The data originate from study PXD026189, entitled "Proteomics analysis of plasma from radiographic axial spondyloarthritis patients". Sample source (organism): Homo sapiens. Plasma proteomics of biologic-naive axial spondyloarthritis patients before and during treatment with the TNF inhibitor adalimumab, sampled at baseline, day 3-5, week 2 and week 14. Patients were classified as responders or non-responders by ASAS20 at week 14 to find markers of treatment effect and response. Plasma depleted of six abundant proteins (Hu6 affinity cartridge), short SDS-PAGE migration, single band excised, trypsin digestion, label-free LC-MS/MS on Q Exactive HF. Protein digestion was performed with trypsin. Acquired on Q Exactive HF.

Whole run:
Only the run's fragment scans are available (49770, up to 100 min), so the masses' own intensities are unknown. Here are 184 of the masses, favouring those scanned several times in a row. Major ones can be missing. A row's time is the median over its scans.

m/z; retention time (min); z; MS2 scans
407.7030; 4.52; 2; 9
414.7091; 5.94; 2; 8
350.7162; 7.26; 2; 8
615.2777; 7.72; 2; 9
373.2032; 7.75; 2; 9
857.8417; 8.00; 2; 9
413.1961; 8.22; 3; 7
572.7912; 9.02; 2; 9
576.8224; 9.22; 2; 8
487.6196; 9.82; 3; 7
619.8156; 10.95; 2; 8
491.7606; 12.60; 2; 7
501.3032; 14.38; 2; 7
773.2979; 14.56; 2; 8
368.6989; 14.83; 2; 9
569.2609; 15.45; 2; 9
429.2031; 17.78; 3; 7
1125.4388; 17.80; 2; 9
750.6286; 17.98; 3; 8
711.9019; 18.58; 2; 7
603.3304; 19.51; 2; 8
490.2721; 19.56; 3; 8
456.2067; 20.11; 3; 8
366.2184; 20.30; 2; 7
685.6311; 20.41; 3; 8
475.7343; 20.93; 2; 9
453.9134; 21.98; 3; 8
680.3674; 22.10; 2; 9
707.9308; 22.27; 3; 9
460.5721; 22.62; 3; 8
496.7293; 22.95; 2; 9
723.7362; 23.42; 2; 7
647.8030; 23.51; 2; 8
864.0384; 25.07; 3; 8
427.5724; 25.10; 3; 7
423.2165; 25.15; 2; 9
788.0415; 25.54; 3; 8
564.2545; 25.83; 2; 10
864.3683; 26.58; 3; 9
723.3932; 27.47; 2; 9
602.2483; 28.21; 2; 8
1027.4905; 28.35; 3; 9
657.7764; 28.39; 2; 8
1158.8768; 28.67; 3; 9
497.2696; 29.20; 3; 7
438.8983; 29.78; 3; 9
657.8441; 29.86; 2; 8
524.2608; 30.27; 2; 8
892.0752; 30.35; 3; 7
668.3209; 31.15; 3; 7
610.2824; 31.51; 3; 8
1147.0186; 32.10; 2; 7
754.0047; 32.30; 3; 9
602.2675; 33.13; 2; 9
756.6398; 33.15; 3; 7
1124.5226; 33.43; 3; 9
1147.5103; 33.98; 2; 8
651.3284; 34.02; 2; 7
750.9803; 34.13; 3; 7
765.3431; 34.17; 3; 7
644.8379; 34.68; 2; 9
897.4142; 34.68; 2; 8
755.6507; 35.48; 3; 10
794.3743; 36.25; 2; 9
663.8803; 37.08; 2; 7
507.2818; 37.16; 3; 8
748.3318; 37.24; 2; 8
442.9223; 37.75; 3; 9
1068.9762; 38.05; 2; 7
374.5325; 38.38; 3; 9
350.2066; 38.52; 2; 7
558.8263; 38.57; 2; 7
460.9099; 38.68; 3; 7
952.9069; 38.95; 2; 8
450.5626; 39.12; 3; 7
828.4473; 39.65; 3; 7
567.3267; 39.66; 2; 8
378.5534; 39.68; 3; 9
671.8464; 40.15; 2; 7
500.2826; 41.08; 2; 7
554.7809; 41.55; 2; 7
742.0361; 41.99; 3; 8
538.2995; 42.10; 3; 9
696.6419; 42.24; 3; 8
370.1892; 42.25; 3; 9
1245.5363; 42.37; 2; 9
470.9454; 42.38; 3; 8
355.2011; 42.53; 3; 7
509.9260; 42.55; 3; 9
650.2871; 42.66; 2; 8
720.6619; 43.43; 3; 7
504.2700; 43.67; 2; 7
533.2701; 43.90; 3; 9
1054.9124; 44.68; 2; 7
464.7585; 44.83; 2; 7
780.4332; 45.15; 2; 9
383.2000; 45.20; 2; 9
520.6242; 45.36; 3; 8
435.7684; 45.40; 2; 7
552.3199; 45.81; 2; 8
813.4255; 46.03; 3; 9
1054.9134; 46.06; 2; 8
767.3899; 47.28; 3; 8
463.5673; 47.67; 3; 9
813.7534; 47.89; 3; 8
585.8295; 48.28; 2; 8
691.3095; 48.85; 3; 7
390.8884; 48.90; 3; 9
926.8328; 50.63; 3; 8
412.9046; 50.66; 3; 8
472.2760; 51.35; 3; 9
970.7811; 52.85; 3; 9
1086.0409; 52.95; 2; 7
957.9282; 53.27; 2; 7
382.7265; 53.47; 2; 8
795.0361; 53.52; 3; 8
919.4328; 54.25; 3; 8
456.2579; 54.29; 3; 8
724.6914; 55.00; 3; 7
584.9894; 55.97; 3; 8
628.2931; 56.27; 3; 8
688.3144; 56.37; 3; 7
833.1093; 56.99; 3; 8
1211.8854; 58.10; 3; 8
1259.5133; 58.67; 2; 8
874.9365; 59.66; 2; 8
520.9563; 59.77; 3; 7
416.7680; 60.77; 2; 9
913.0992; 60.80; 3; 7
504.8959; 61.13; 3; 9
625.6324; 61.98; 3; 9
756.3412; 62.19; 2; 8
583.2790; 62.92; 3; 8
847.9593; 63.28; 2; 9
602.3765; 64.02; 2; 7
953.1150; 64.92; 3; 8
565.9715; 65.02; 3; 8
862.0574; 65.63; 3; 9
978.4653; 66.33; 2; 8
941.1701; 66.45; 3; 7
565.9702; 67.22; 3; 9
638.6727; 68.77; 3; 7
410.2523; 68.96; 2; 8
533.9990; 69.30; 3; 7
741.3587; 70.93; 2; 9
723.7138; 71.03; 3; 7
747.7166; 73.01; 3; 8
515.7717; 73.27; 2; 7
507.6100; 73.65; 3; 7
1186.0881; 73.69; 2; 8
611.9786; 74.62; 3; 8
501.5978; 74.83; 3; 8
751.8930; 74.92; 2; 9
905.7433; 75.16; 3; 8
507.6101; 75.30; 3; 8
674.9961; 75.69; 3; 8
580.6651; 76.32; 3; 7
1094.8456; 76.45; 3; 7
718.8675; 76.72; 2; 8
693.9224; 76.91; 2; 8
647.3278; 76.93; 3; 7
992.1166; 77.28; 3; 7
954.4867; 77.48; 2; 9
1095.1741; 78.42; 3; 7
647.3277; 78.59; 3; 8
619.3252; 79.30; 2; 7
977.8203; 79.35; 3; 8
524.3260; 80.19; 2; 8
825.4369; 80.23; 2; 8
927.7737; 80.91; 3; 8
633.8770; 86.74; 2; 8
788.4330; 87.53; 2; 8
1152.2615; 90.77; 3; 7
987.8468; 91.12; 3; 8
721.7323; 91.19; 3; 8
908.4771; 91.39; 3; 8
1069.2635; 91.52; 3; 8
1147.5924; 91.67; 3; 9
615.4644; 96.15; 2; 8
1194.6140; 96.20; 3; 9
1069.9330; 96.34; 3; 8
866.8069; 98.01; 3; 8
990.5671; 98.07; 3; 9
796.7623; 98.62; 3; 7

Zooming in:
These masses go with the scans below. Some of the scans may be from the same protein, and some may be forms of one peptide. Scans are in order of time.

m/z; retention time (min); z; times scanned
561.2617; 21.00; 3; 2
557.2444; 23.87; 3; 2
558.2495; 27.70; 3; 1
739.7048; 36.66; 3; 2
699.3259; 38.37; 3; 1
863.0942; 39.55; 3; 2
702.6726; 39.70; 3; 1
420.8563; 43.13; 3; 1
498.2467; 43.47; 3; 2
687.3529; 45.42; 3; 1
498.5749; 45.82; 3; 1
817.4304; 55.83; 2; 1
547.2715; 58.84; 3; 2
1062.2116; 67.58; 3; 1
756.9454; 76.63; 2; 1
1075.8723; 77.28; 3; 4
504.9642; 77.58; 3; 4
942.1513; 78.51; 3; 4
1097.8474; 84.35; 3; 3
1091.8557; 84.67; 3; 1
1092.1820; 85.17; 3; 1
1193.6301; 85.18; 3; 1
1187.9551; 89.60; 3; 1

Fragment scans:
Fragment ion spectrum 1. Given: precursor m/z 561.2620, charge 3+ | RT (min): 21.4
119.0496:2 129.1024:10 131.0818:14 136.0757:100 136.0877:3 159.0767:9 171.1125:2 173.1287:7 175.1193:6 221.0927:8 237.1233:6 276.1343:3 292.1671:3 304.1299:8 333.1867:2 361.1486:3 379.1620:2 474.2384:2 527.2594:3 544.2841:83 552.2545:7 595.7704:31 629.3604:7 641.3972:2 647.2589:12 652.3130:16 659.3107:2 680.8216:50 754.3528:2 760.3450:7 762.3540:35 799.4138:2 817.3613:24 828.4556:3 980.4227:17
Candidate: GTYGLSC(+57.02)QRDPNTGR
Conf.: 99%
Peaks accounted for:
175.1193 → y1
333.1867 → y3
544.2841 → y5
659.3107 → y6
552.2545 → y9^2
595.7704 → y10^2
652.3130 → y11^2
680.8216 → y12^2
762.3540 → y13^2
159.0767 → b2
379.1620 → b4
527.2594 → y5-NH3
304.1299 → b3-H2O
361.1486 → b4-H2O
474.2384 → b5-H2O
131.0818 → a2
171.1125 → int GL
221.0927 → int YG
136.0757 → immonium Y

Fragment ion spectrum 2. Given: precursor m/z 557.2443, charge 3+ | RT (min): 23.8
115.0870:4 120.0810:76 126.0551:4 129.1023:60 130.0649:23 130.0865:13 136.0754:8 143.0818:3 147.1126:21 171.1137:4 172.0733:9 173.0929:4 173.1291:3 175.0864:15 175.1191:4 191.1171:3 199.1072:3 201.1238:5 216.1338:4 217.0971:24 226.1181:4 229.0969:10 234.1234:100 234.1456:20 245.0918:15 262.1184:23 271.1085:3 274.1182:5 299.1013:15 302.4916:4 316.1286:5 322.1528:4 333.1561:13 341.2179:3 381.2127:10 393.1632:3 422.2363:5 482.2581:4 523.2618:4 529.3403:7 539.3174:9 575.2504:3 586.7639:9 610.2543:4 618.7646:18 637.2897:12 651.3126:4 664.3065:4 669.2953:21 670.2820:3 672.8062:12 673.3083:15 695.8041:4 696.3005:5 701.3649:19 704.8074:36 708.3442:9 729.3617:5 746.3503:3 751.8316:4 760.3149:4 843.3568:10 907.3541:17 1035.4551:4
Candidate: NFATSNKM(+15.99)DM(+31.99)TFSK
Conf.: 90%
Peaks accounted for:
147.1126 → y1
234.1456 → y2
381.2127 → y3
482.2581 → y4
760.3149 → y6
907.3541 → y7
1035.4551 → y8
575.2504 → y9^2
618.7646 → y10^2
669.2953 → y11^2
704.8074 → y12^2
262.1184 → b2
333.1561 → b3
129.1023 → y1-H2O
130.0865 → y1-NH3
216.1338 → y2-H2O
843.3568 → y7-CH4SO
586.7639 → y10-CH4SO^2
610.2543 → y10-NH3^2
637.2897 → y11-CH4SO^2
672.8062 → y12-CH4SO^2
695.8041 → y12-H2O^2
696.3005 → y12-NH3^2
245.0918 → b2-NH3
316.1286 → b3-NH3
746.3503 → b7-NH3
234.1234 → a2
173.0929 → int AT
120.0810 → immonium F
673.3083 → y12-CH4SO^2 M+1

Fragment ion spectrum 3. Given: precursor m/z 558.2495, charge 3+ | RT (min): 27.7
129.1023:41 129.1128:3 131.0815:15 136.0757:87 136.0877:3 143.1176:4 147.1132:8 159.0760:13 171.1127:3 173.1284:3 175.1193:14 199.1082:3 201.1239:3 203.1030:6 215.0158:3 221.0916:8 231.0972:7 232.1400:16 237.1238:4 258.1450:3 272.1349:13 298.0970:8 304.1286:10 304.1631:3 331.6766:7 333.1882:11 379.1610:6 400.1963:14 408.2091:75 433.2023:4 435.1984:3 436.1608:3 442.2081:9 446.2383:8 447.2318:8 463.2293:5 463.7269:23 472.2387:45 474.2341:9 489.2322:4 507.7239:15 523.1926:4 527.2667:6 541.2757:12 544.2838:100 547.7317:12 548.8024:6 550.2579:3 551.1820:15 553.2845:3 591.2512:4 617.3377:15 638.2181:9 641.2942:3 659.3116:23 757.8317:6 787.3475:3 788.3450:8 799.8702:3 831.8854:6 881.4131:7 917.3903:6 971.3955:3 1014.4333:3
Relative to scan 1, the neutral mass is about 9.04 Da lighter. Recurring here: that scan's b2, b4, y1, y3, y5 and y6. Moved by the same mass, divided by the ion's charge: that scan's y9^2 to 547.7317, y10^2 to 591.2512, y13^2 to 757.8317.
Candidate: GTYGLSC(+47.98)QRDPNTGR
Conf.: 90%
Peaks accounted for:
175.1193 → y1
232.1400 → y2
333.1882 → y3
447.2318 → y4
544.2838 → y5
659.3116 → y6
408.2091 → y7^2
472.2387 → y8^2
547.7317 → y9^2
591.2512 → y10^2
757.8317 → y13^2
159.0760 → b2
379.1610 → b4
1014.4333 → b9
507.7239 → b9^2
641.2942 → y6-H2O
463.2293 → y8-H2O^2
463.7269 → y8-NH3^2
304.1286 → b3-H2O
474.2341 → b5-H2O
131.0815 → a2
143.1176 → int GL-CO
171.1127 → int GL
173.1284 → int LS-CO
201.1239 → int LS
221.0916 → int YG
258.1450 → int GLS
272.1349 → int RD
400.1963 → int QRD
436.1608 → int C(+47.98)QR
523.1926 → int SC(+47.98)QR
129.1128 → immonium R
136.0757 → immonium Y

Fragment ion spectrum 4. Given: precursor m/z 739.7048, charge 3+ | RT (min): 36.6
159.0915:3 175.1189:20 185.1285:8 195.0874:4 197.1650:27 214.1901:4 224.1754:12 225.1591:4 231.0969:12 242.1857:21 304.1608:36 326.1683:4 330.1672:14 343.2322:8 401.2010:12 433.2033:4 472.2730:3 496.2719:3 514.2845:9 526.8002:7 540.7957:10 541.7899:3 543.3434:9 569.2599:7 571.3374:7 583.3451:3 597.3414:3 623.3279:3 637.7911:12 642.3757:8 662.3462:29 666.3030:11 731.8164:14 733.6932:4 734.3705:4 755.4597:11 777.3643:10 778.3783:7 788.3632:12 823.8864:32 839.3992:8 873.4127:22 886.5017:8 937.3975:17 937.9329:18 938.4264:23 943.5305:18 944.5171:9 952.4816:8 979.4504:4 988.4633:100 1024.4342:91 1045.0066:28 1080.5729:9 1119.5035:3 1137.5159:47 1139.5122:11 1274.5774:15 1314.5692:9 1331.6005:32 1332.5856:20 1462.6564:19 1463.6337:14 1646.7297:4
Candidate: KITEVALMGHLSC(+57.02)DTKEER
Conf.: 99%
Peaks accounted for:
175.1189 → y1
304.1608 → y2
433.2033 → y3
662.3462 → y5
777.3643 → y6
937.3975 → y7
1024.4342 → y8
1137.5159 → y9
569.2599 → y9^2
1274.5774 → y10
637.7911 → y10^2
1331.6005 → y11
666.3030 → y11^2
1462.6564 → y12
731.8164 → y12^2
788.3632 → y13^2
1646.7297 → y14
823.8864 → y14^2
873.4127 → y15^2
937.9329 → y16^2
988.4633 → y17^2
1045.0066 → y18^2
242.1857 → b2
343.2322 → b3
472.2730 → b4
571.3374 → b5
642.3757 → b6
755.4597 → b7
886.5017 → b8
943.5305 → b9
1080.5729 → b10
540.7957 → b10^2
597.3414 → b11^2
778.3783 → b14^2
1119.5035 → y9-H2O
1314.5692 → y11-NH3
979.4504 → y17-H2O^2
224.1754 → b2-H2O
225.1591 → b2-NH3
214.1901 → a2
733.6932 → p-H2O^3
185.1285 → int AL
195.0874 → int GH
231.0969 → int TE
330.1672 → int TEV
401.2010 → int TEVA
938.4264 → y16^2 M+1

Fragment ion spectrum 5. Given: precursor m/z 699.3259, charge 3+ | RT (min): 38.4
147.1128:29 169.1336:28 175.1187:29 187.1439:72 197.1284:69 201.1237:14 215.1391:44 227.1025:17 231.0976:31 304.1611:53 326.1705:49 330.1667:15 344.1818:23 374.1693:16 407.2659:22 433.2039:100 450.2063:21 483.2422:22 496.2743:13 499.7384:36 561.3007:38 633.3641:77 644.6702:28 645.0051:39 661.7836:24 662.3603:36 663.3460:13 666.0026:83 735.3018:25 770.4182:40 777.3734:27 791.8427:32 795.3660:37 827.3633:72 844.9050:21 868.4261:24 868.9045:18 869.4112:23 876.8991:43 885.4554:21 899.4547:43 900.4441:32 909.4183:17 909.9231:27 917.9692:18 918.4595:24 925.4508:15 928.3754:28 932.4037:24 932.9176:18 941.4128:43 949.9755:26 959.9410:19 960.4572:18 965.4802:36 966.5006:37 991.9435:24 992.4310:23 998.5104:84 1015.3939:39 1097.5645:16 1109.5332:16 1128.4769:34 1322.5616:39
Against scan 4, the neutral mass is about 121.14 Da lighter. Shared peaks include scan 4's y1, y2, y3 and y6.
Candidate: ITEVALM(+15.99)GHLSC(+47.98)DTKEER
Conf.: 90%
Peaks accounted for:
175.1187 → y1
304.1611 → y2
433.2039 → y3
561.3007 → y4
777.3734 → y6
928.3754 → y7
1015.3939 → y8
1128.4769 → y9
1322.5616 → y11
661.7836 → y11^2
735.3018 → y12^2
791.8427 → y13^2
827.3633 → y14^2
876.8991 → y15^2
941.4128 → y16^2
991.9435 → y17^2
215.1391 → b2
344.1818 → b3
795.3660 → y14-CH4SO^2
909.4183 → y16-CH4SO^2
932.4037 → y16-H2O^2
959.9410 → y17-CH4SO^2
197.1284 → b2-H2O
326.1705 → b3-H2O
496.2743 → b5-H2O
187.1439 → a2
201.1237 → int LS
231.0976 → int TE
330.1667 → int TEV
909.9231 → y16-CH4SO^2 M+1

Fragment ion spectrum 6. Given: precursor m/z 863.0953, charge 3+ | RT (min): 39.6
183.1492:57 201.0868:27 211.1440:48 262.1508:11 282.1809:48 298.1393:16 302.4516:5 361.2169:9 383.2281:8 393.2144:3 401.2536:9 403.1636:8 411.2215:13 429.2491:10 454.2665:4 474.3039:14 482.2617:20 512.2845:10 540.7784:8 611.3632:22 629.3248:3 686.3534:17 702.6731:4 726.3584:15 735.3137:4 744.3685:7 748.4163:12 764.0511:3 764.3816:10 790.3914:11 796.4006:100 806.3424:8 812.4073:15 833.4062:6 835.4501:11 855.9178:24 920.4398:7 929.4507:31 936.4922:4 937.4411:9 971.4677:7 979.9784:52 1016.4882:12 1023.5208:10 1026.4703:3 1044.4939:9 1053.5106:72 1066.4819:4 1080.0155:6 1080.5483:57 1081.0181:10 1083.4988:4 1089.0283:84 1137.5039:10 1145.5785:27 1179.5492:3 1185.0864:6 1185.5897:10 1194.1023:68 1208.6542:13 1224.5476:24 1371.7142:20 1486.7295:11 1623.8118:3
Candidate: AEPLAFTFSHDYKGSTSHHLVSR
Conf.: 99%
Peaks accounted for:
262.1508 → y2
361.2169 → y3
474.3039 → y4
611.3632 → y5
748.4163 → y6
835.4501 → y7
936.4922 → y8
1023.5208 → y9
1080.5483 → y10
540.7784 → y10^2
1208.6542 → y11
1371.7142 → y12
686.3534 → y12^2
1486.7295 → y13
1623.8118 → y14
812.4073 → y14^2
855.9178 → y15^2
929.4507 → y16^2
979.9784 → y17^2
1053.5106 → y18^2
1089.0283 → y19^2
1145.5785 → y20^2
764.0511 → y20^3
1194.1023 → y21^2
796.4006 → y21^3
201.0868 → b2
298.1393 → b3
411.2215 → b4
482.2617 → b5
629.3248 → b6
920.4398 → b17^2
971.4677 → y17-NH3^2
1044.4939 → y18-H2O^2
1080.0155 → y19-H2O^2
1185.0864 → y21-H2O^2
1185.5897 → y21-NH3^2
393.2144 → b4-H2O
383.2281 → a4
454.2665 → a5
183.1492 → int PL-CO
211.1440 → int PL
282.1809 → int PLA
429.2491 → int PLAF

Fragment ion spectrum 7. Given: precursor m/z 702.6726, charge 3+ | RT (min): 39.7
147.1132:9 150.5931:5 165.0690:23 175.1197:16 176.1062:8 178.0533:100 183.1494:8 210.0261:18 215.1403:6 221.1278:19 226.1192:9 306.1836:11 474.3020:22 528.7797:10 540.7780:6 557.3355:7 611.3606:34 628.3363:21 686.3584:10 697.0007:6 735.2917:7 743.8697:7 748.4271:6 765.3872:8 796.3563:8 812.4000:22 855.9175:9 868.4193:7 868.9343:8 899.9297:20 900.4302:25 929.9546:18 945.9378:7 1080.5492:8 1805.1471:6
Relative to scan 6, this peptide measures about 481.27 Da lighter. Recurring here: that scan's y4, y5, y10, y10^2, y12^2, y14^2 and y15^2.
Candidate: FTFSHDYKGSTSHHLVSR
Conf.: 99%
Peaks accounted for:
175.1197 → y1
474.3020 → y4
611.3606 → y5
306.1836 → y5^2
1080.5492 → y10
540.7780 → y10^2
686.3584 → y12^2
743.8697 → y13^2
812.4000 → y14^2
855.9175 → y15^2
221.1278 → a2
697.0007 → p-NH3^3

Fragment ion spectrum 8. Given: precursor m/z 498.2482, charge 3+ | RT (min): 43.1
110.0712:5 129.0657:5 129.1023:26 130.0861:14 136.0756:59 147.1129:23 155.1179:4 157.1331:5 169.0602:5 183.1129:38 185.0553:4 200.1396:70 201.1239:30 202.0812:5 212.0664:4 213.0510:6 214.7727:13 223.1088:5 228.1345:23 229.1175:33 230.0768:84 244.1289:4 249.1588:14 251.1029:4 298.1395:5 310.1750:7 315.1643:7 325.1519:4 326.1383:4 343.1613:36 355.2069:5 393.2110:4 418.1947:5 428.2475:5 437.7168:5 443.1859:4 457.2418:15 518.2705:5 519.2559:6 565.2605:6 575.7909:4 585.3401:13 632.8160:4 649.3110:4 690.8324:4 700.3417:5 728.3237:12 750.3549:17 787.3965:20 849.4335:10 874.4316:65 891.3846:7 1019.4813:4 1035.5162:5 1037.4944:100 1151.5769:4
Candidate: LDNIYSSDKFYK
Conf.: 99%
Peaks accounted for:
147.1129 → y1
310.1750 → y2
457.2418 → y3
585.3401 → y4
787.3965 → y6
874.4316 → y7
437.7168 → y7^2
1037.4944 → y8
519.2559 → y8^2
575.7909 → y9^2
632.8160 → y10^2
229.1175 → b2
343.1613 → b3
129.1023 → y1-H2O
130.0861 → y1-NH3
325.1519 → b3-H2O
326.1383 → b3-NH3
891.3846 → b8-NH3
1019.4813 → b9-NH3
201.1239 → a2
315.1643 → a3
200.1396 → int NI-CO
202.0812 → int DN-CO
223.1088 → int YS-CO
228.1345 → int NI
230.0768 → int DN
244.1289 → int DK
251.1029 → int YS
418.1947 → int SSDK
136.0756 → immonium Y

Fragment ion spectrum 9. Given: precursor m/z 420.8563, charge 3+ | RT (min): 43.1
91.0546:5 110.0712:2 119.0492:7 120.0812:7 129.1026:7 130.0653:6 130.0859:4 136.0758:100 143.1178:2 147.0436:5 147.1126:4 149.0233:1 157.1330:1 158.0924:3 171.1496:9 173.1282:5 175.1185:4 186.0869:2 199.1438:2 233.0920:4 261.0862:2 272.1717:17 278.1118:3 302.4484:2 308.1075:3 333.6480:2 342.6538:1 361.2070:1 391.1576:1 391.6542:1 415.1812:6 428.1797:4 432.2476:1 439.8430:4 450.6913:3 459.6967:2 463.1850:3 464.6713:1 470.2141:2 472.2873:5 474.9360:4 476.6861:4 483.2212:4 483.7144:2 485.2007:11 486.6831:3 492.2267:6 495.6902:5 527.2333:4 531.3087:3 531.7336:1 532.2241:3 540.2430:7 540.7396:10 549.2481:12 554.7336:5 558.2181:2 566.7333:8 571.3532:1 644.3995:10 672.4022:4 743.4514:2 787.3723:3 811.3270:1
Candidate: not identified

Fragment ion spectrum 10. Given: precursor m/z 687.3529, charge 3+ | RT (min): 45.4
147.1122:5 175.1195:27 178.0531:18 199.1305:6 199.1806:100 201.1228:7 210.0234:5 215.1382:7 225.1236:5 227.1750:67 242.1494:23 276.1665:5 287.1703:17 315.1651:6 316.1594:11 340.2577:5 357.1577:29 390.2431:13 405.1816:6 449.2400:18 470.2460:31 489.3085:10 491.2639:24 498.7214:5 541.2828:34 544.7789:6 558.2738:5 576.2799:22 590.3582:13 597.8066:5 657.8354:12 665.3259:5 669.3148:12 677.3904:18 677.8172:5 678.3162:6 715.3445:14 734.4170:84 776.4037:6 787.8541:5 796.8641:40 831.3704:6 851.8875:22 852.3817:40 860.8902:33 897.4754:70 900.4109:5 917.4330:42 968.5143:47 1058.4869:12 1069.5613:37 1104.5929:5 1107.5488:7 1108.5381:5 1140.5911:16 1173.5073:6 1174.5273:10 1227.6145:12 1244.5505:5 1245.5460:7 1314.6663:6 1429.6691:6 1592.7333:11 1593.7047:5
Candidate: LLLQM(+31.99)DSSATAYGSTVSKR
Conf.: 90%
Peaks accounted for:
175.1195 → y1
390.2431 → y3
489.3085 → y4
590.3582 → y5
677.3904 → y6
734.4170 → y7
897.4754 → y8
449.2400 → y8^2
968.5143 → y9
1069.5613 → y10
1140.5911 → y11
1227.6145 → y12
1314.6663 → y13
657.8354 → y13^2
1429.6691 → y14
715.3445 → y14^2
1592.7333 → y15
796.8641 → y15^2
860.8902 → y16^2
917.4330 → y17^2
227.1750 → b2
340.2577 → b3
287.1703 → y5-NH3^2
787.8541 → y15-H2O^2
851.8875 → y16-H2O^2
852.3817 → y16-NH3^2
199.1806 → a2
201.1228 → int TV
242.1494 → int LQ
405.1816 → int LQM(+31.99)

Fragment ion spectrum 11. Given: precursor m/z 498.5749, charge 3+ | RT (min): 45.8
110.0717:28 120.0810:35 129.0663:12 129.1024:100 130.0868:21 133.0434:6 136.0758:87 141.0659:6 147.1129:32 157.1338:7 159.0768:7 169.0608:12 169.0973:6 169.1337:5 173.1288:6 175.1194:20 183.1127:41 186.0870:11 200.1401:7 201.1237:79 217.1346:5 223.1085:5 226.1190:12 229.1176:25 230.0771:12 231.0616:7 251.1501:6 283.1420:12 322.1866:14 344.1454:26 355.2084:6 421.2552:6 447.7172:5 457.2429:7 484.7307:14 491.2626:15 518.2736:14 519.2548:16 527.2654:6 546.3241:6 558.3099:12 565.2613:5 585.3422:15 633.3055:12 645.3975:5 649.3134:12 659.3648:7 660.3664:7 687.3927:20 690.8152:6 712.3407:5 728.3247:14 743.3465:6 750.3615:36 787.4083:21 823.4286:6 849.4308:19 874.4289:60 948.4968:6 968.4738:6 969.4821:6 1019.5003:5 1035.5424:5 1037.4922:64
Against scan 8, this peptide measures about 0.98 Da heavier. Shared peaks include scan 8's b2, y1, y3, y4, y6, y7 and y8^2. Shifted by that mass, divided by the ion's charge: that scan's b3 to 344.1454, y10^2 to 633.3055.
Candidate: LDN(+0.98)IYSSDKFYK
Conf.: 99%
Peaks accounted for:
147.1129 → y1
457.2429 → y3
585.3422 → y4
787.4083 → y6
874.4289 → y7
519.2548 → y8^2
633.3055 → y10^2
690.8152 → y11^2
229.1176 → b2
344.1454 → b3
1037.4922 → b9
129.1024 → y1-H2O
130.0868 → y1-NH3
1019.5003 → y8-H2O
201.1237 → a2
231.0616 → int DN(+0.98)
120.0810 → immonium F
136.0758 → immonium Y

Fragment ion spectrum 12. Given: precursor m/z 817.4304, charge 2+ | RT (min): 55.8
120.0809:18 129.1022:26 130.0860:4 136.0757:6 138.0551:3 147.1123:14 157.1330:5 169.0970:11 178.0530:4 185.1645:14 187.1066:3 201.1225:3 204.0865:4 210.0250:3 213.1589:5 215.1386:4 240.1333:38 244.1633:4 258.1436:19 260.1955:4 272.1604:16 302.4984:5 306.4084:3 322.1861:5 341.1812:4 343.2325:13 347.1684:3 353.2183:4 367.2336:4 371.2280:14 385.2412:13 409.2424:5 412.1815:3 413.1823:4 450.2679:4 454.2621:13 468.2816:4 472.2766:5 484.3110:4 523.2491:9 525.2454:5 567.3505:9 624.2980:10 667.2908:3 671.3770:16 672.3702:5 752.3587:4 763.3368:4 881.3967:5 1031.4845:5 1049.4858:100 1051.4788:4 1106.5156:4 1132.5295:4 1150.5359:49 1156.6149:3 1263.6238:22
Candidate: VSALLTPAEQTGTW(+31.99)K
Conf.: 90%
Peaks accounted for:
147.1123 → y1
523.2491 → y4
624.2980 → y5
752.3587 → y6
881.3967 → y7
1049.4858 → y9
525.2454 → y9^2
1150.5359 → y10
1263.6238 → y11
187.1066 → b2
258.1436 → b3
371.2280 → b4
484.3110 → b5
129.1022 → y1-H2O
130.0860 → y1-NH3
347.1684 → y2-H2O
1031.4845 → y9-H2O
1132.5295 → y10-H2O
169.0970 → b2-H2O
240.1333 → b3-H2O
353.2183 → b4-H2O
567.3505 → b6-H2O
343.2325 → a4
215.1386 → int LT
272.1604 → int SAL
385.2412 → int SALL

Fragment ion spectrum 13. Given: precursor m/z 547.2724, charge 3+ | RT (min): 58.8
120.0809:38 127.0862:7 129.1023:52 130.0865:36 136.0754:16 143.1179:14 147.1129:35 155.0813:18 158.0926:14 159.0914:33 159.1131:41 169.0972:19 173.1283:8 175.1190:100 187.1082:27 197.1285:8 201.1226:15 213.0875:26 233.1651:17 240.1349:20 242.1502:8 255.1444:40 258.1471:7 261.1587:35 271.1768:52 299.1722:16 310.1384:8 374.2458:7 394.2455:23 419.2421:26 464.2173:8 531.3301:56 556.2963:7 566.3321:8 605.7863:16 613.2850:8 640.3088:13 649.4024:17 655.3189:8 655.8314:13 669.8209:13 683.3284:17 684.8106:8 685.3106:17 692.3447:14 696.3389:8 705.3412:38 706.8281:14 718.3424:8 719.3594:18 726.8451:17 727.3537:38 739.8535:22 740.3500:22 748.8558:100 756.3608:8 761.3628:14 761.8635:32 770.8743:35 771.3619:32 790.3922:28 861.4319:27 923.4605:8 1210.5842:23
Candidate: VSALLTPAEQTGTWK with a calcium ion in place of two protons (+37.947 Da); the site is not settled
Conf.: 40%
Peaks accounted for:
147.1129 → y1
727.3537 → y13^2
770.8743 → y14^2
187.1082 → b2
258.1471 → b3
129.1023 → y1-H2O
130.0865 → y1-NH3
683.3284 → y12-NH3^2
718.3424 → y13-H2O^2
761.8635 → y14-H2O^2
169.0972 → b2-H2O
240.1349 → b3-H2O
159.1131 → a2
159.0914 → immonium W

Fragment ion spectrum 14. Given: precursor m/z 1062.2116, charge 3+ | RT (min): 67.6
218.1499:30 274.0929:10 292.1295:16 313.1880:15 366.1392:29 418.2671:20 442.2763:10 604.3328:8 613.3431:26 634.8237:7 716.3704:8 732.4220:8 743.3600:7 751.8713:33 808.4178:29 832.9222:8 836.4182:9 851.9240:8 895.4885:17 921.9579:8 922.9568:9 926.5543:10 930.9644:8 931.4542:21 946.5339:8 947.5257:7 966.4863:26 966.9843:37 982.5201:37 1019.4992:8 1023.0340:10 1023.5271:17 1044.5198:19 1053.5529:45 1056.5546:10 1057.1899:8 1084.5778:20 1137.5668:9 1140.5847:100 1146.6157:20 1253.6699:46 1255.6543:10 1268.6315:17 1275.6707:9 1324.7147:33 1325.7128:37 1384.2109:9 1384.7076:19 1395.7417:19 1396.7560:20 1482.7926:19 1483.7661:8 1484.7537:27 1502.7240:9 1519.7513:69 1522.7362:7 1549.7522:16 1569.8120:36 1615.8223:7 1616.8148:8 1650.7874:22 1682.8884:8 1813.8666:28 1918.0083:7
Candidate: GAYQNNEIKHIYAISSAALSASYKADTVAK
Conf.: 99%
Peaks accounted for:
218.1499 → y2
418.2671 → y4
604.3328 → y6
732.4220 → y7
895.4885 → y8
982.5201 → y9
1053.5529 → y10
1140.5847 → y11
1253.6699 → y12
1324.7147 → y13
1395.7417 → y14
1482.7926 → y15
1569.8120 → y16
1682.8884 → y17
292.1295 → b3
1268.6315 → b11
634.8237 → b11^2
1502.7240 → b13
751.8713 → b13^2
1615.8223 → b14
808.4178 → b14^2
851.9240 → b15^2
930.9644 → b17^2
966.4863 → b18^2
1023.0340 → b19^2
1384.2109 → b26^2
1519.7513 → b29^2
1484.7537 → b13-H2O
743.3600 → b13-NH3^2
921.9579 → b17-H2O^2
1056.5546 → p-NH3^3
966.9843 → b18^2 M+1
1023.5271 → b19^2 M+1
1325.7128 → y13 M+1
1384.7076 → b26^2 M+1
1396.7560 → y14 M+1
1616.8148 → b14 M+1

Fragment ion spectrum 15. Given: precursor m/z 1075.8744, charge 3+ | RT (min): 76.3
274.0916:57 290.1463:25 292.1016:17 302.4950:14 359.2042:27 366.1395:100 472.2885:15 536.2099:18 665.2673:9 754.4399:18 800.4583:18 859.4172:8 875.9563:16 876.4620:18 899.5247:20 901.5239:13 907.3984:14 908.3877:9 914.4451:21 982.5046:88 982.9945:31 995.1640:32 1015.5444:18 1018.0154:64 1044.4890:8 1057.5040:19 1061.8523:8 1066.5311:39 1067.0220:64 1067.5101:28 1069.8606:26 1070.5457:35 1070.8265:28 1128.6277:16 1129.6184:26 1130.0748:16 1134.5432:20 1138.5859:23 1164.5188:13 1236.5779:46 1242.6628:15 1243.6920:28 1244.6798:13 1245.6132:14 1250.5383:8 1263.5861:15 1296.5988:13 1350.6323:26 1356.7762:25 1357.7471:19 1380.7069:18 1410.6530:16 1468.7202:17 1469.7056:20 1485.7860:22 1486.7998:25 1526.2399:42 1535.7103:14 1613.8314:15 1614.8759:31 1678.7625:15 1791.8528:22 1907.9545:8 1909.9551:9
Candidate: LELELRPTGEIEQ(+0.98)YSVSATYELQREDR
Conf.: 40%
Other possibilities: LELELRPTGEIEQYSVSATYELQ(+0.98)REDR (prob. 10%)
Same sequence; the site is what is uncertain.
Peaks accounted for (top candidate):
290.1463 → y2
1044.4890 → y17^2
1236.5779 → y21^2
754.4399 → b6
1468.7202 → b25^2
1526.2399 → b26^2
1263.5861 → y10-NH3
1350.6323 → y11-NH3
1069.8606 → p-H2O^3

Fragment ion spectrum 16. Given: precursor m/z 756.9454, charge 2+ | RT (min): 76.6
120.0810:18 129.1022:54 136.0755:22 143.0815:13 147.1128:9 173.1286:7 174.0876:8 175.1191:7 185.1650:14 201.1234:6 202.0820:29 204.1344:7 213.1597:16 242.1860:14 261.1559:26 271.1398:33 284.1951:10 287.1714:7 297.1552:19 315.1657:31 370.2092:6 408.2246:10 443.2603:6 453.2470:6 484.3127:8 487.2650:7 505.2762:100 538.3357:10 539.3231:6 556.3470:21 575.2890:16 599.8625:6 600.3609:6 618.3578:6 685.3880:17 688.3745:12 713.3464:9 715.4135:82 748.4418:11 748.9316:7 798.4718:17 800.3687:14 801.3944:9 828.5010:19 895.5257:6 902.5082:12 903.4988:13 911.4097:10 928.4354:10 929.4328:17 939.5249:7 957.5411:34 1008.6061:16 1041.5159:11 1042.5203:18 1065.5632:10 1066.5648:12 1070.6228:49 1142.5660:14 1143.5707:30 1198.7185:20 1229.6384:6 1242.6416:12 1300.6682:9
Candidate: NSLKIEIPLPFGGK
Conf.: 99%
Peaks accounted for:
147.1128 → y1
204.1344 → y2
261.1559 → y3
408.2246 → y4
505.2762 → y5
618.3578 → y6
715.4135 → y7
828.5010 → y8
957.5411 → y9
1070.6228 → y10
1198.7185 → y11
599.8625 → y11^2
202.0820 → b2
315.1657 → b3
443.2603 → b4
556.3470 → b5
685.3880 → b6
798.4718 → b7
895.5257 → b8
1008.6061 → b9
129.1022 → y1-H2O
939.5249 → y9-H2O
297.1552 → b3-H2O
538.3357 → b5-H2O
539.3231 → b5-NH3
174.0876 → a2
287.1714 → a3
173.1286 → int SL-CO
201.1234 → int SL
242.1860 → int LK
484.3127 → int LKIE
120.0810 → immonium F
600.3609 → y11^2 M+1

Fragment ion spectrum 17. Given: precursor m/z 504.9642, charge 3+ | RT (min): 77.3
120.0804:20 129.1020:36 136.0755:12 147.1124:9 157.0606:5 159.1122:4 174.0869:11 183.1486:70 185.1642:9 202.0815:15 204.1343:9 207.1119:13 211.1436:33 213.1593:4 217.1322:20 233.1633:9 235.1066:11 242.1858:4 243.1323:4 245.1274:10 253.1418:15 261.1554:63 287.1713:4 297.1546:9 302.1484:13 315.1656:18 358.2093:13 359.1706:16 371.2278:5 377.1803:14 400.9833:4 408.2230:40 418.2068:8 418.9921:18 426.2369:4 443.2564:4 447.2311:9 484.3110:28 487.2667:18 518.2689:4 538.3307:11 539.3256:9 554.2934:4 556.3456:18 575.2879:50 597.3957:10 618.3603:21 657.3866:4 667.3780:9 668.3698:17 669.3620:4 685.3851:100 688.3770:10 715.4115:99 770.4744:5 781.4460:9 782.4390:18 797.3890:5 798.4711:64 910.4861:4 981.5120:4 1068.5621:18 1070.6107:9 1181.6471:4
The same neutral mass as scan 16, at another charge. The peaks in common include that scan's b6, b7, y1, y2, y3, y4, y6 and y7.
Candidate: NSLKIEIPLPFGGK
Conf.: 99%
Peaks accounted for:
147.1124 → y1
204.1343 → y2
261.1554 → y3
408.2230 → y4
253.1418 → y5^2
618.3603 → y6
715.4115 → y7
358.2093 → y7^2
202.0815 → b2
315.1656 → b3
443.2564 → b4
556.3456 → b5
685.3851 → b6
798.4711 → b7
129.1020 → y1-H2O
297.1546 → b3-H2O
426.2369 → b4-NH3
538.3307 → b5-H2O
667.3780 → b6-H2O
781.4460 → b7-NH3
174.0869 → a2
287.1713 → a3
657.3866 → a6
770.4744 → a7
183.1486 → int IP-CO
211.1436 → int IP
217.1322 → int PF-CO
242.1858 → int LK
243.1323 → int IE
245.1274 → int PF
302.1484 → int PFG
359.1706 → int PFGG
371.2278 → int KIE
484.3110 → int LKIE
120.0804 → immonium F

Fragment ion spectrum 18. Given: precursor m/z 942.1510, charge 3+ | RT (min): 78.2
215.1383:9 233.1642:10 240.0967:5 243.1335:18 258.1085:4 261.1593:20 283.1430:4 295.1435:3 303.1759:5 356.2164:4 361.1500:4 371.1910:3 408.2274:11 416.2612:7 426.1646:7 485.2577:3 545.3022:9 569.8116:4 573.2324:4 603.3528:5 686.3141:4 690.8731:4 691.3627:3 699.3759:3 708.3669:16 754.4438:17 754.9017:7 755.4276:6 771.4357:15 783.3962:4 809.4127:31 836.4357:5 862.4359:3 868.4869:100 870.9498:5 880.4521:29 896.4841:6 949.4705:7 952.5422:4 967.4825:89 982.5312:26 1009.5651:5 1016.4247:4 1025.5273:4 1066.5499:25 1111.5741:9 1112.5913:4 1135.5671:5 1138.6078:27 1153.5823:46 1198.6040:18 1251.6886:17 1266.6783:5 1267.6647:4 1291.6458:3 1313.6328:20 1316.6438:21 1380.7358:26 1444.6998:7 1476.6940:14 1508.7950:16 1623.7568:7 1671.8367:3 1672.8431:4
Candidate: LELELRPTGEIEQYSVSATYELQR
Conf.: 99%
Peaks accounted for:
303.1759 → y2
416.2612 → y3
545.3022 → y4
708.3669 → y5
809.4127 → y6
880.4521 → y7
967.4825 → y8
1066.5499 → y9
1153.5823 → y10
1316.6438 → y11
1444.6998 → y12
1291.6458 → y22^2
243.1335 → b2
356.2164 → b3
485.2577 → b4
754.4438 → b6
952.5422 → b8
1009.5651 → b9
1138.6078 → b10
569.8116 → b10^2
1251.6886 → b11
1380.7358 → b12
690.8731 → b12^2
1508.7950 → b13
754.9017 → b13^2
1671.8367 → b14
836.4357 → b14^2
862.4359 → y7-H2O
949.4705 → y8-H2O
1135.5671 → y10-H2O
870.9498 → b15-H2O^2
215.1383 → a2
240.0967 → int EQ-H2O
258.1085 → int EQ
371.1910 → int IEQ
1672.8431 → b14 M+1
Likely co-fragmented peptide: IFFYDSENPPASEVLR [z=2] - b2 261.1593, b3 408.2274, b5 686.3141, y7 771.4357, y8 868.4869, y9 982.5312, y10 1111.5741, y11 1198.6040, y12 1313.6328, y13 1476.6940, y14 1623.7568

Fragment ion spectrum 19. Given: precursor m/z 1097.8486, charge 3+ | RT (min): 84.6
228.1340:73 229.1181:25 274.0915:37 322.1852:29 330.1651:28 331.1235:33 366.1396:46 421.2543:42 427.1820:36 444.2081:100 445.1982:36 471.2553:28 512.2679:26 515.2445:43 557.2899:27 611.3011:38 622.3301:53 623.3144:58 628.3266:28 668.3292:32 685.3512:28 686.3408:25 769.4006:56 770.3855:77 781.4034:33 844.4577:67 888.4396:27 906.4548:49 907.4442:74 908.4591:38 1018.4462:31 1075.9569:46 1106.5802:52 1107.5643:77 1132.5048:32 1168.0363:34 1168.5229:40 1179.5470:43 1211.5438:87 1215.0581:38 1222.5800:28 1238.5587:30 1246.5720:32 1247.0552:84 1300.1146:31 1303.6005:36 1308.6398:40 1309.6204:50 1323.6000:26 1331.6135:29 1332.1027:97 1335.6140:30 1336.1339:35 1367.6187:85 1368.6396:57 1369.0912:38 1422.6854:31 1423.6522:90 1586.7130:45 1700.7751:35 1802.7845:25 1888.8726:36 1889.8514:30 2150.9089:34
Candidate: LNTDIAGLASAIDM(+15.99)STNYNSDSLHFSN(+0.98)VFR as its M+1 isotope
Conf.: 90%
Peaks accounted for:
322.1852 → y2
421.2543 → y3
623.3144 → y5
770.3855 → y6
907.4442 → y7
1107.5643 → y9
1222.5800 → y10
1309.6204 → y11
1423.6522 → y12
1586.7130 → y13
1700.7751 → y14
1888.8726 → y16
1018.4462 → y17^2
2150.9089 → y18
1075.9569 → y18^2
1132.5048 → y19^2
1168.0363 → y20^2
1211.5438 → y21^2
1247.0552 → y22^2
1303.6005 → y23^2
1332.1027 → y24^2
1367.6187 → y25^2
228.1340 → b2
444.2081 → b4
557.2899 → b5
628.3266 → b6
685.3512 → b7
1215.0581 → y22-CH4SO^2
1238.5587 → y22-NH3^2
1300.1146 → y24-CH4SO^2
1323.6000 → y24-NH3^2
427.1820 → b4-NH3
611.3011 → b6-NH3
668.3292 → b7-NH3
781.4034 → b8-NH3
229.1181 → int DI
330.1651 → int TDI
331.1235 → int NTD

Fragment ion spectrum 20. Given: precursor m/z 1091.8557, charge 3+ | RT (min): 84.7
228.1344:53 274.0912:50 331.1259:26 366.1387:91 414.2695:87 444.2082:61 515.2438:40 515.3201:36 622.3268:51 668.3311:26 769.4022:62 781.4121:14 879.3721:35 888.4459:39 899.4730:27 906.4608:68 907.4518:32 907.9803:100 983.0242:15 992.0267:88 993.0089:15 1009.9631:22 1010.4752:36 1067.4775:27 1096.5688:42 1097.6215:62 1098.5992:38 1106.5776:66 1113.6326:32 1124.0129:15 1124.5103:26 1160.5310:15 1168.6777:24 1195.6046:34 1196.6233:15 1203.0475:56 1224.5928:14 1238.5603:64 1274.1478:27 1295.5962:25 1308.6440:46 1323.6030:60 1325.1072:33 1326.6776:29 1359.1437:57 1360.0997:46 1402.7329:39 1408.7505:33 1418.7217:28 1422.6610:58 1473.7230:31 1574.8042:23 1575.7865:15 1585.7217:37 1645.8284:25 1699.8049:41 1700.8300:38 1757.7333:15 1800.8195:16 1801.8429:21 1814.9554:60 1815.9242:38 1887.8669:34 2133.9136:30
Candidate: LNTDIAGLASAIDMSTNYNSDSLHFSNVFR
Conf.: 99%
Peaks accounted for:
622.3268 → y5
769.4022 → y6
906.4608 → y7
1106.5776 → y9
1308.6440 → y11
1422.6610 → y12
1585.7217 → y13
1699.8049 → y14
1800.8195 → y15
1887.8669 → y16
1009.9631 → y17^2
2133.9136 → y18
1067.4775 → y18^2
1124.0129 → y19^2
1203.0475 → y21^2
1238.5603 → y22^2
1323.6030 → y24^2
1359.1437 → y25^2
228.1344 → b2
444.2082 → b4
1473.7230 → b15
1574.8042 → b16
888.4459 → y7-H2O
668.3311 → b7-NH3
781.4121 → b8-NH3
331.1259 → int NTD
1124.5103 → y19^2 M+1

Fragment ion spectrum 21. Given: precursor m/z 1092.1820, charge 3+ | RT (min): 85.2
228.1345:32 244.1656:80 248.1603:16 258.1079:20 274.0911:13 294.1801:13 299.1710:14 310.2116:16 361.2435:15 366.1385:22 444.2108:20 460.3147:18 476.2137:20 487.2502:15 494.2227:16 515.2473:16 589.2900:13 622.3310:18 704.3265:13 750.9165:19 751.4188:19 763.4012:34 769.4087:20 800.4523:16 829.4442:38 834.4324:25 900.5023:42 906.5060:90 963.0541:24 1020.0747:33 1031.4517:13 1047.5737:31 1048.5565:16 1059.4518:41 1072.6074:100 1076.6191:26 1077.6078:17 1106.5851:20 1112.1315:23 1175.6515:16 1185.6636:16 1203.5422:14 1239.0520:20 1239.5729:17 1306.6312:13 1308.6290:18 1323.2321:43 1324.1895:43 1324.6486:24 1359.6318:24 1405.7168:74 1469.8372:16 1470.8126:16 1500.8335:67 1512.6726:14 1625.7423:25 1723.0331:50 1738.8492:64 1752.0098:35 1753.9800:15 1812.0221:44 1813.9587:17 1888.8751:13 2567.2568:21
Relative to scan 20, the neutral mass is about 0.98 Da heavier. Shared peaks include scan 20's b2, b4, y5, y6, y9 and y11. Moved by the same mass, divided by the ion's charge: scan 20's y16 to 1888.8751, y21^2 to 1203.5422, y22^2 to 1239.0520, y25^2 to 1359.6318.
Candidate: LNTDIAGLASAIDMSTNYN(+0.98)SDSLHFSNVFR
Conf.: 50%
Other possibilities: LNTDIAGLASAIDMSTN(+0.98)YNSDSLHFSNVFR (prob. 35%)
Same sequence; the site is what is uncertain.
Peaks accounted for (top candidate):
622.3310 → y5
769.4087 → y6
1106.5851 → y9
1308.6290 → y11
1888.8751 → y16
1203.5422 → y21^2
1239.0520 → y22^2
1359.6318 → y25^2
228.1345 → b2
444.2108 → b4
1059.4518 → y18-NH3^2

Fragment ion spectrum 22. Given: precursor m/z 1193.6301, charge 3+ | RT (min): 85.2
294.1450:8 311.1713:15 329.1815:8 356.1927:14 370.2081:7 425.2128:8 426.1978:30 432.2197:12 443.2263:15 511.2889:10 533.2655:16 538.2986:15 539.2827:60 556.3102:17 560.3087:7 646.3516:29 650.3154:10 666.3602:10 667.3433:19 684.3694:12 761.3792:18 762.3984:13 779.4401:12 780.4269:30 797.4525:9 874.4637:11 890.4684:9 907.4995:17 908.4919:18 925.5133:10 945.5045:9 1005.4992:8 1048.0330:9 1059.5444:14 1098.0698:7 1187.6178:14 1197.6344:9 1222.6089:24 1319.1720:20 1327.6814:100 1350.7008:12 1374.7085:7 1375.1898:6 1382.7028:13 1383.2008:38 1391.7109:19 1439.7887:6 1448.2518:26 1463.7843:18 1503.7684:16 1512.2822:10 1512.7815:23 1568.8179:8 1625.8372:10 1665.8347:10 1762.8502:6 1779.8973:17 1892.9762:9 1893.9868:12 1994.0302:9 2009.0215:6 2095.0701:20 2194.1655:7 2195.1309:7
Candidate: QTVNLQLQPYSLVTTLNSDLKYNALDLTNNGK
Conf.: 99%
Peaks accounted for:
432.2197 → y4
533.2655 → y5
646.3516 → y6
761.3792 → y7
874.4637 → y8
945.5045 → y9
1059.5444 → y10
1222.6089 → y11
1350.7008 → y12
1463.7843 → y13
1665.8347 → y15
1779.8973 → y16
1892.9762 → y17
1994.0302 → y18
2095.0701 → y19
1048.0330 → y19^2
2194.1655 → y20
1197.6344 → y22^2
1327.6814 → y24^2
1391.7109 → y25^2
1448.2518 → y26^2
1512.2822 → y27^2
1568.8179 → y28^2
1625.8372 → y29^2
329.1815 → b3
443.2263 → b4
556.3102 → b5
684.3694 → b6
797.4525 → b7
925.5133 → b8
1762.8502 → y16-NH3
1319.1720 → y24-NH3^2
1382.7028 → y25-H2O^2
1383.2008 → y25-NH3^2
1503.7684 → y27-NH3^2
311.1713 → b3-H2O
425.2128 → b4-H2O
426.1978 → b4-NH3
538.2986 → b5-H2O
539.2827 → b5-NH3
666.3602 → b6-H2O
667.3433 → b6-NH3
779.4401 → b7-H2O
780.4269 → b7-NH3
907.4995 → b8-H2O
908.4919 → b8-NH3
1187.6178 → p-H2O^3
356.1927 → int NLQ
370.2081 → int QLQ
560.3087 → int PYSLV
1512.7815 → y27^2 M+1
1893.9868 → y17 M+1

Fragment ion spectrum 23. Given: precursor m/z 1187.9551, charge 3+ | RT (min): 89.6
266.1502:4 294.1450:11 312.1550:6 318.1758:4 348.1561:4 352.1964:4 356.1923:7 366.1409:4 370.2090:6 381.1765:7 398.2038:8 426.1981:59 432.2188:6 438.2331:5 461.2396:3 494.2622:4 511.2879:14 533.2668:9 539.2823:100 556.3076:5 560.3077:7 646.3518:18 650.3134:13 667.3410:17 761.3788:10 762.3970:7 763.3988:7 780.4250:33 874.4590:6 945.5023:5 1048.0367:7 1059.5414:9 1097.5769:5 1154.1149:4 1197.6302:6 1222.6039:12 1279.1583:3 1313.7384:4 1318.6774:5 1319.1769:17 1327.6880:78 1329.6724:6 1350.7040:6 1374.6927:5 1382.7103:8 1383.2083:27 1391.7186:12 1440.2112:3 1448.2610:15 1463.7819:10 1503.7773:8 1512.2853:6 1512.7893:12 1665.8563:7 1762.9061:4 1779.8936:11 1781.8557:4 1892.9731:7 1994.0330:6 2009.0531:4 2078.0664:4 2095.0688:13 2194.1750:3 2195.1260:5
Against scan 22, this peptide measures about 17.03 Da lighter. The peaks in common include scan 22's y18, y19, y19^2, y22^2, y24^2, y25^2, y26^2 and y27^2. Shifted by that mass: scan 22's b3 to 312.1550, b4 to 426.1981, b5 to 539.2823, b6 to 667.3410, b7 to 780.4250.
Candidate: (-17.03)-QTVNLQLQPYSLVTTLNSDLKYNALDLTNNGK
Conf.: 99%
Peaks accounted for:
318.1758 → y3
432.2188 → y4
533.2668 → y5
646.3518 → y6
761.3788 → y7
874.4590 → y8
945.5023 → y9
1059.5414 → y10
1222.6039 → y11
1350.7040 → y12
1463.7819 → y13
1665.8563 → y15
1779.8936 → y16
1892.9731 → y17
1994.0330 → y18
2095.0688 → y19
1048.0367 → y19^2
1097.5769 → y20^2
1154.1149 → y21^2
1197.6302 → y22^2
1279.1583 → y23^2
1327.6880 → y24^2
1391.7186 → y25^2
1448.2610 → y26^2
1512.2853 → y27^2
312.1550 → b3
426.1981 → b4
539.2823 → b5
667.3410 → b6
780.4250 → b7
1318.6774 → y24-H2O^2
1319.1769 → y24-NH3^2
1382.7103 → y25-H2O^2
1383.2083 → y25-NH3^2
1503.7773 → y27-NH3^2
294.1450 → b3-H2O
650.3134 → b6-NH3
763.3988 → b7-NH3
2195.1260 → b20-NH3
398.2038 → a4
511.2879 → a5
348.1561 → int PYS
356.1923 → int NLQ
370.2090 → int QLQ
461.2396 → int PYSL
560.3077 → int PYSLV
1512.7893 → y27^2 M+1

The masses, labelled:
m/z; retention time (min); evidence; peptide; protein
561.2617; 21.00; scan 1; GTYGLSC(+57.02)QRDPNTGR; APOB
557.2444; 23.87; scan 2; NFATSNKM(+15.99)DM(+31.99)TFSK; APOB
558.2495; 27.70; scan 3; GTYGLSC(+47.98)QRDPNTGR; APOB
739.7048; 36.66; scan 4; KITEVALMGHLSC(+57.02)DTKEER; APOB
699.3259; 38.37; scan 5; ITEVALM(+15.99)GHLSC(+47.98)DTKEER; APOB
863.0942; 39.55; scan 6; AEPLAFTFSHDYKGSTSHHLVSR; APOB
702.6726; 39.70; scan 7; FTFSHDYKGSTSHHLVSR; APOB
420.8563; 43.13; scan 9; not assigned; -
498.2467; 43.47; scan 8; LDNIYSSDKFYK; APOB
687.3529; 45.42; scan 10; LLLQM(+31.99)DSSATAYGSTVSKR; APOB
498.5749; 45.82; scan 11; LDN(+0.98)IYSSDKFYK; APOB
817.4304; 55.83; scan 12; VSALLTPAEQTGTW(+31.99)K; APOB
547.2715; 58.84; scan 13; VSALLTPAEQTGTWK plus a calcium ion in place of two protons (+37.947 Da), site not determined (only a guess); APOB, if the peptide is right
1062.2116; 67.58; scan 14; GAYQNNEIKHIYAISSAALSASYKADTVAK; APOB
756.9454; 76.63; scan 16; NSLKIEIPLPFGGK; APOB
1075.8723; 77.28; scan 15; LELELRPTGEIEQ(+0.98)YSVSATYELQREDR (only a guess); APOB, if the peptide is right
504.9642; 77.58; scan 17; NSLKIEIPLPFGGK; APOB
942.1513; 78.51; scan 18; LELELRPTGEIEQYSVSATYELQR; APOB
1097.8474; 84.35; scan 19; LNTDIAGLASAIDM(+15.99)STNYNSDSLHFSN(+0.98)VFR as its M+1 isotope; APOB
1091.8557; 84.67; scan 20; LNTDIAGLASAIDMSTNYNSDSLHFSNVFR; APOB
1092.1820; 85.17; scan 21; LNTDIAGLASAIDMSTNYN(+0.98)SDSLHFSNVFR (site uncertain); APOB
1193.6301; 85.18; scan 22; QTVNLQLQPYSLVTTLNSDLKYNALDLTNNGK; APOB
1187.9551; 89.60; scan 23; (-17.03)-QTVNLQLQPYSLVTTLNSDLKYNALDLTNNGK; APOB

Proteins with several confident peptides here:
- Scans 1, 2, 3, 4, 5, 6, 7, 8, 10, 11, 12, 14, 16, 17, 18, 19, 20, 21, 22 and 23: 14 peptides of Apolipoprotein B-100 (APOB, P04114). These scans cover residues 1001-1024, 1100-1118, 1146-1164, 1292-1305, 1499-1513, 1580-1593, 1770-1813, 1829-1858, 1868-1897, 1935-1957 and 1968-1982 of its 4563 residues. Scans 13 and 15 may belong here too.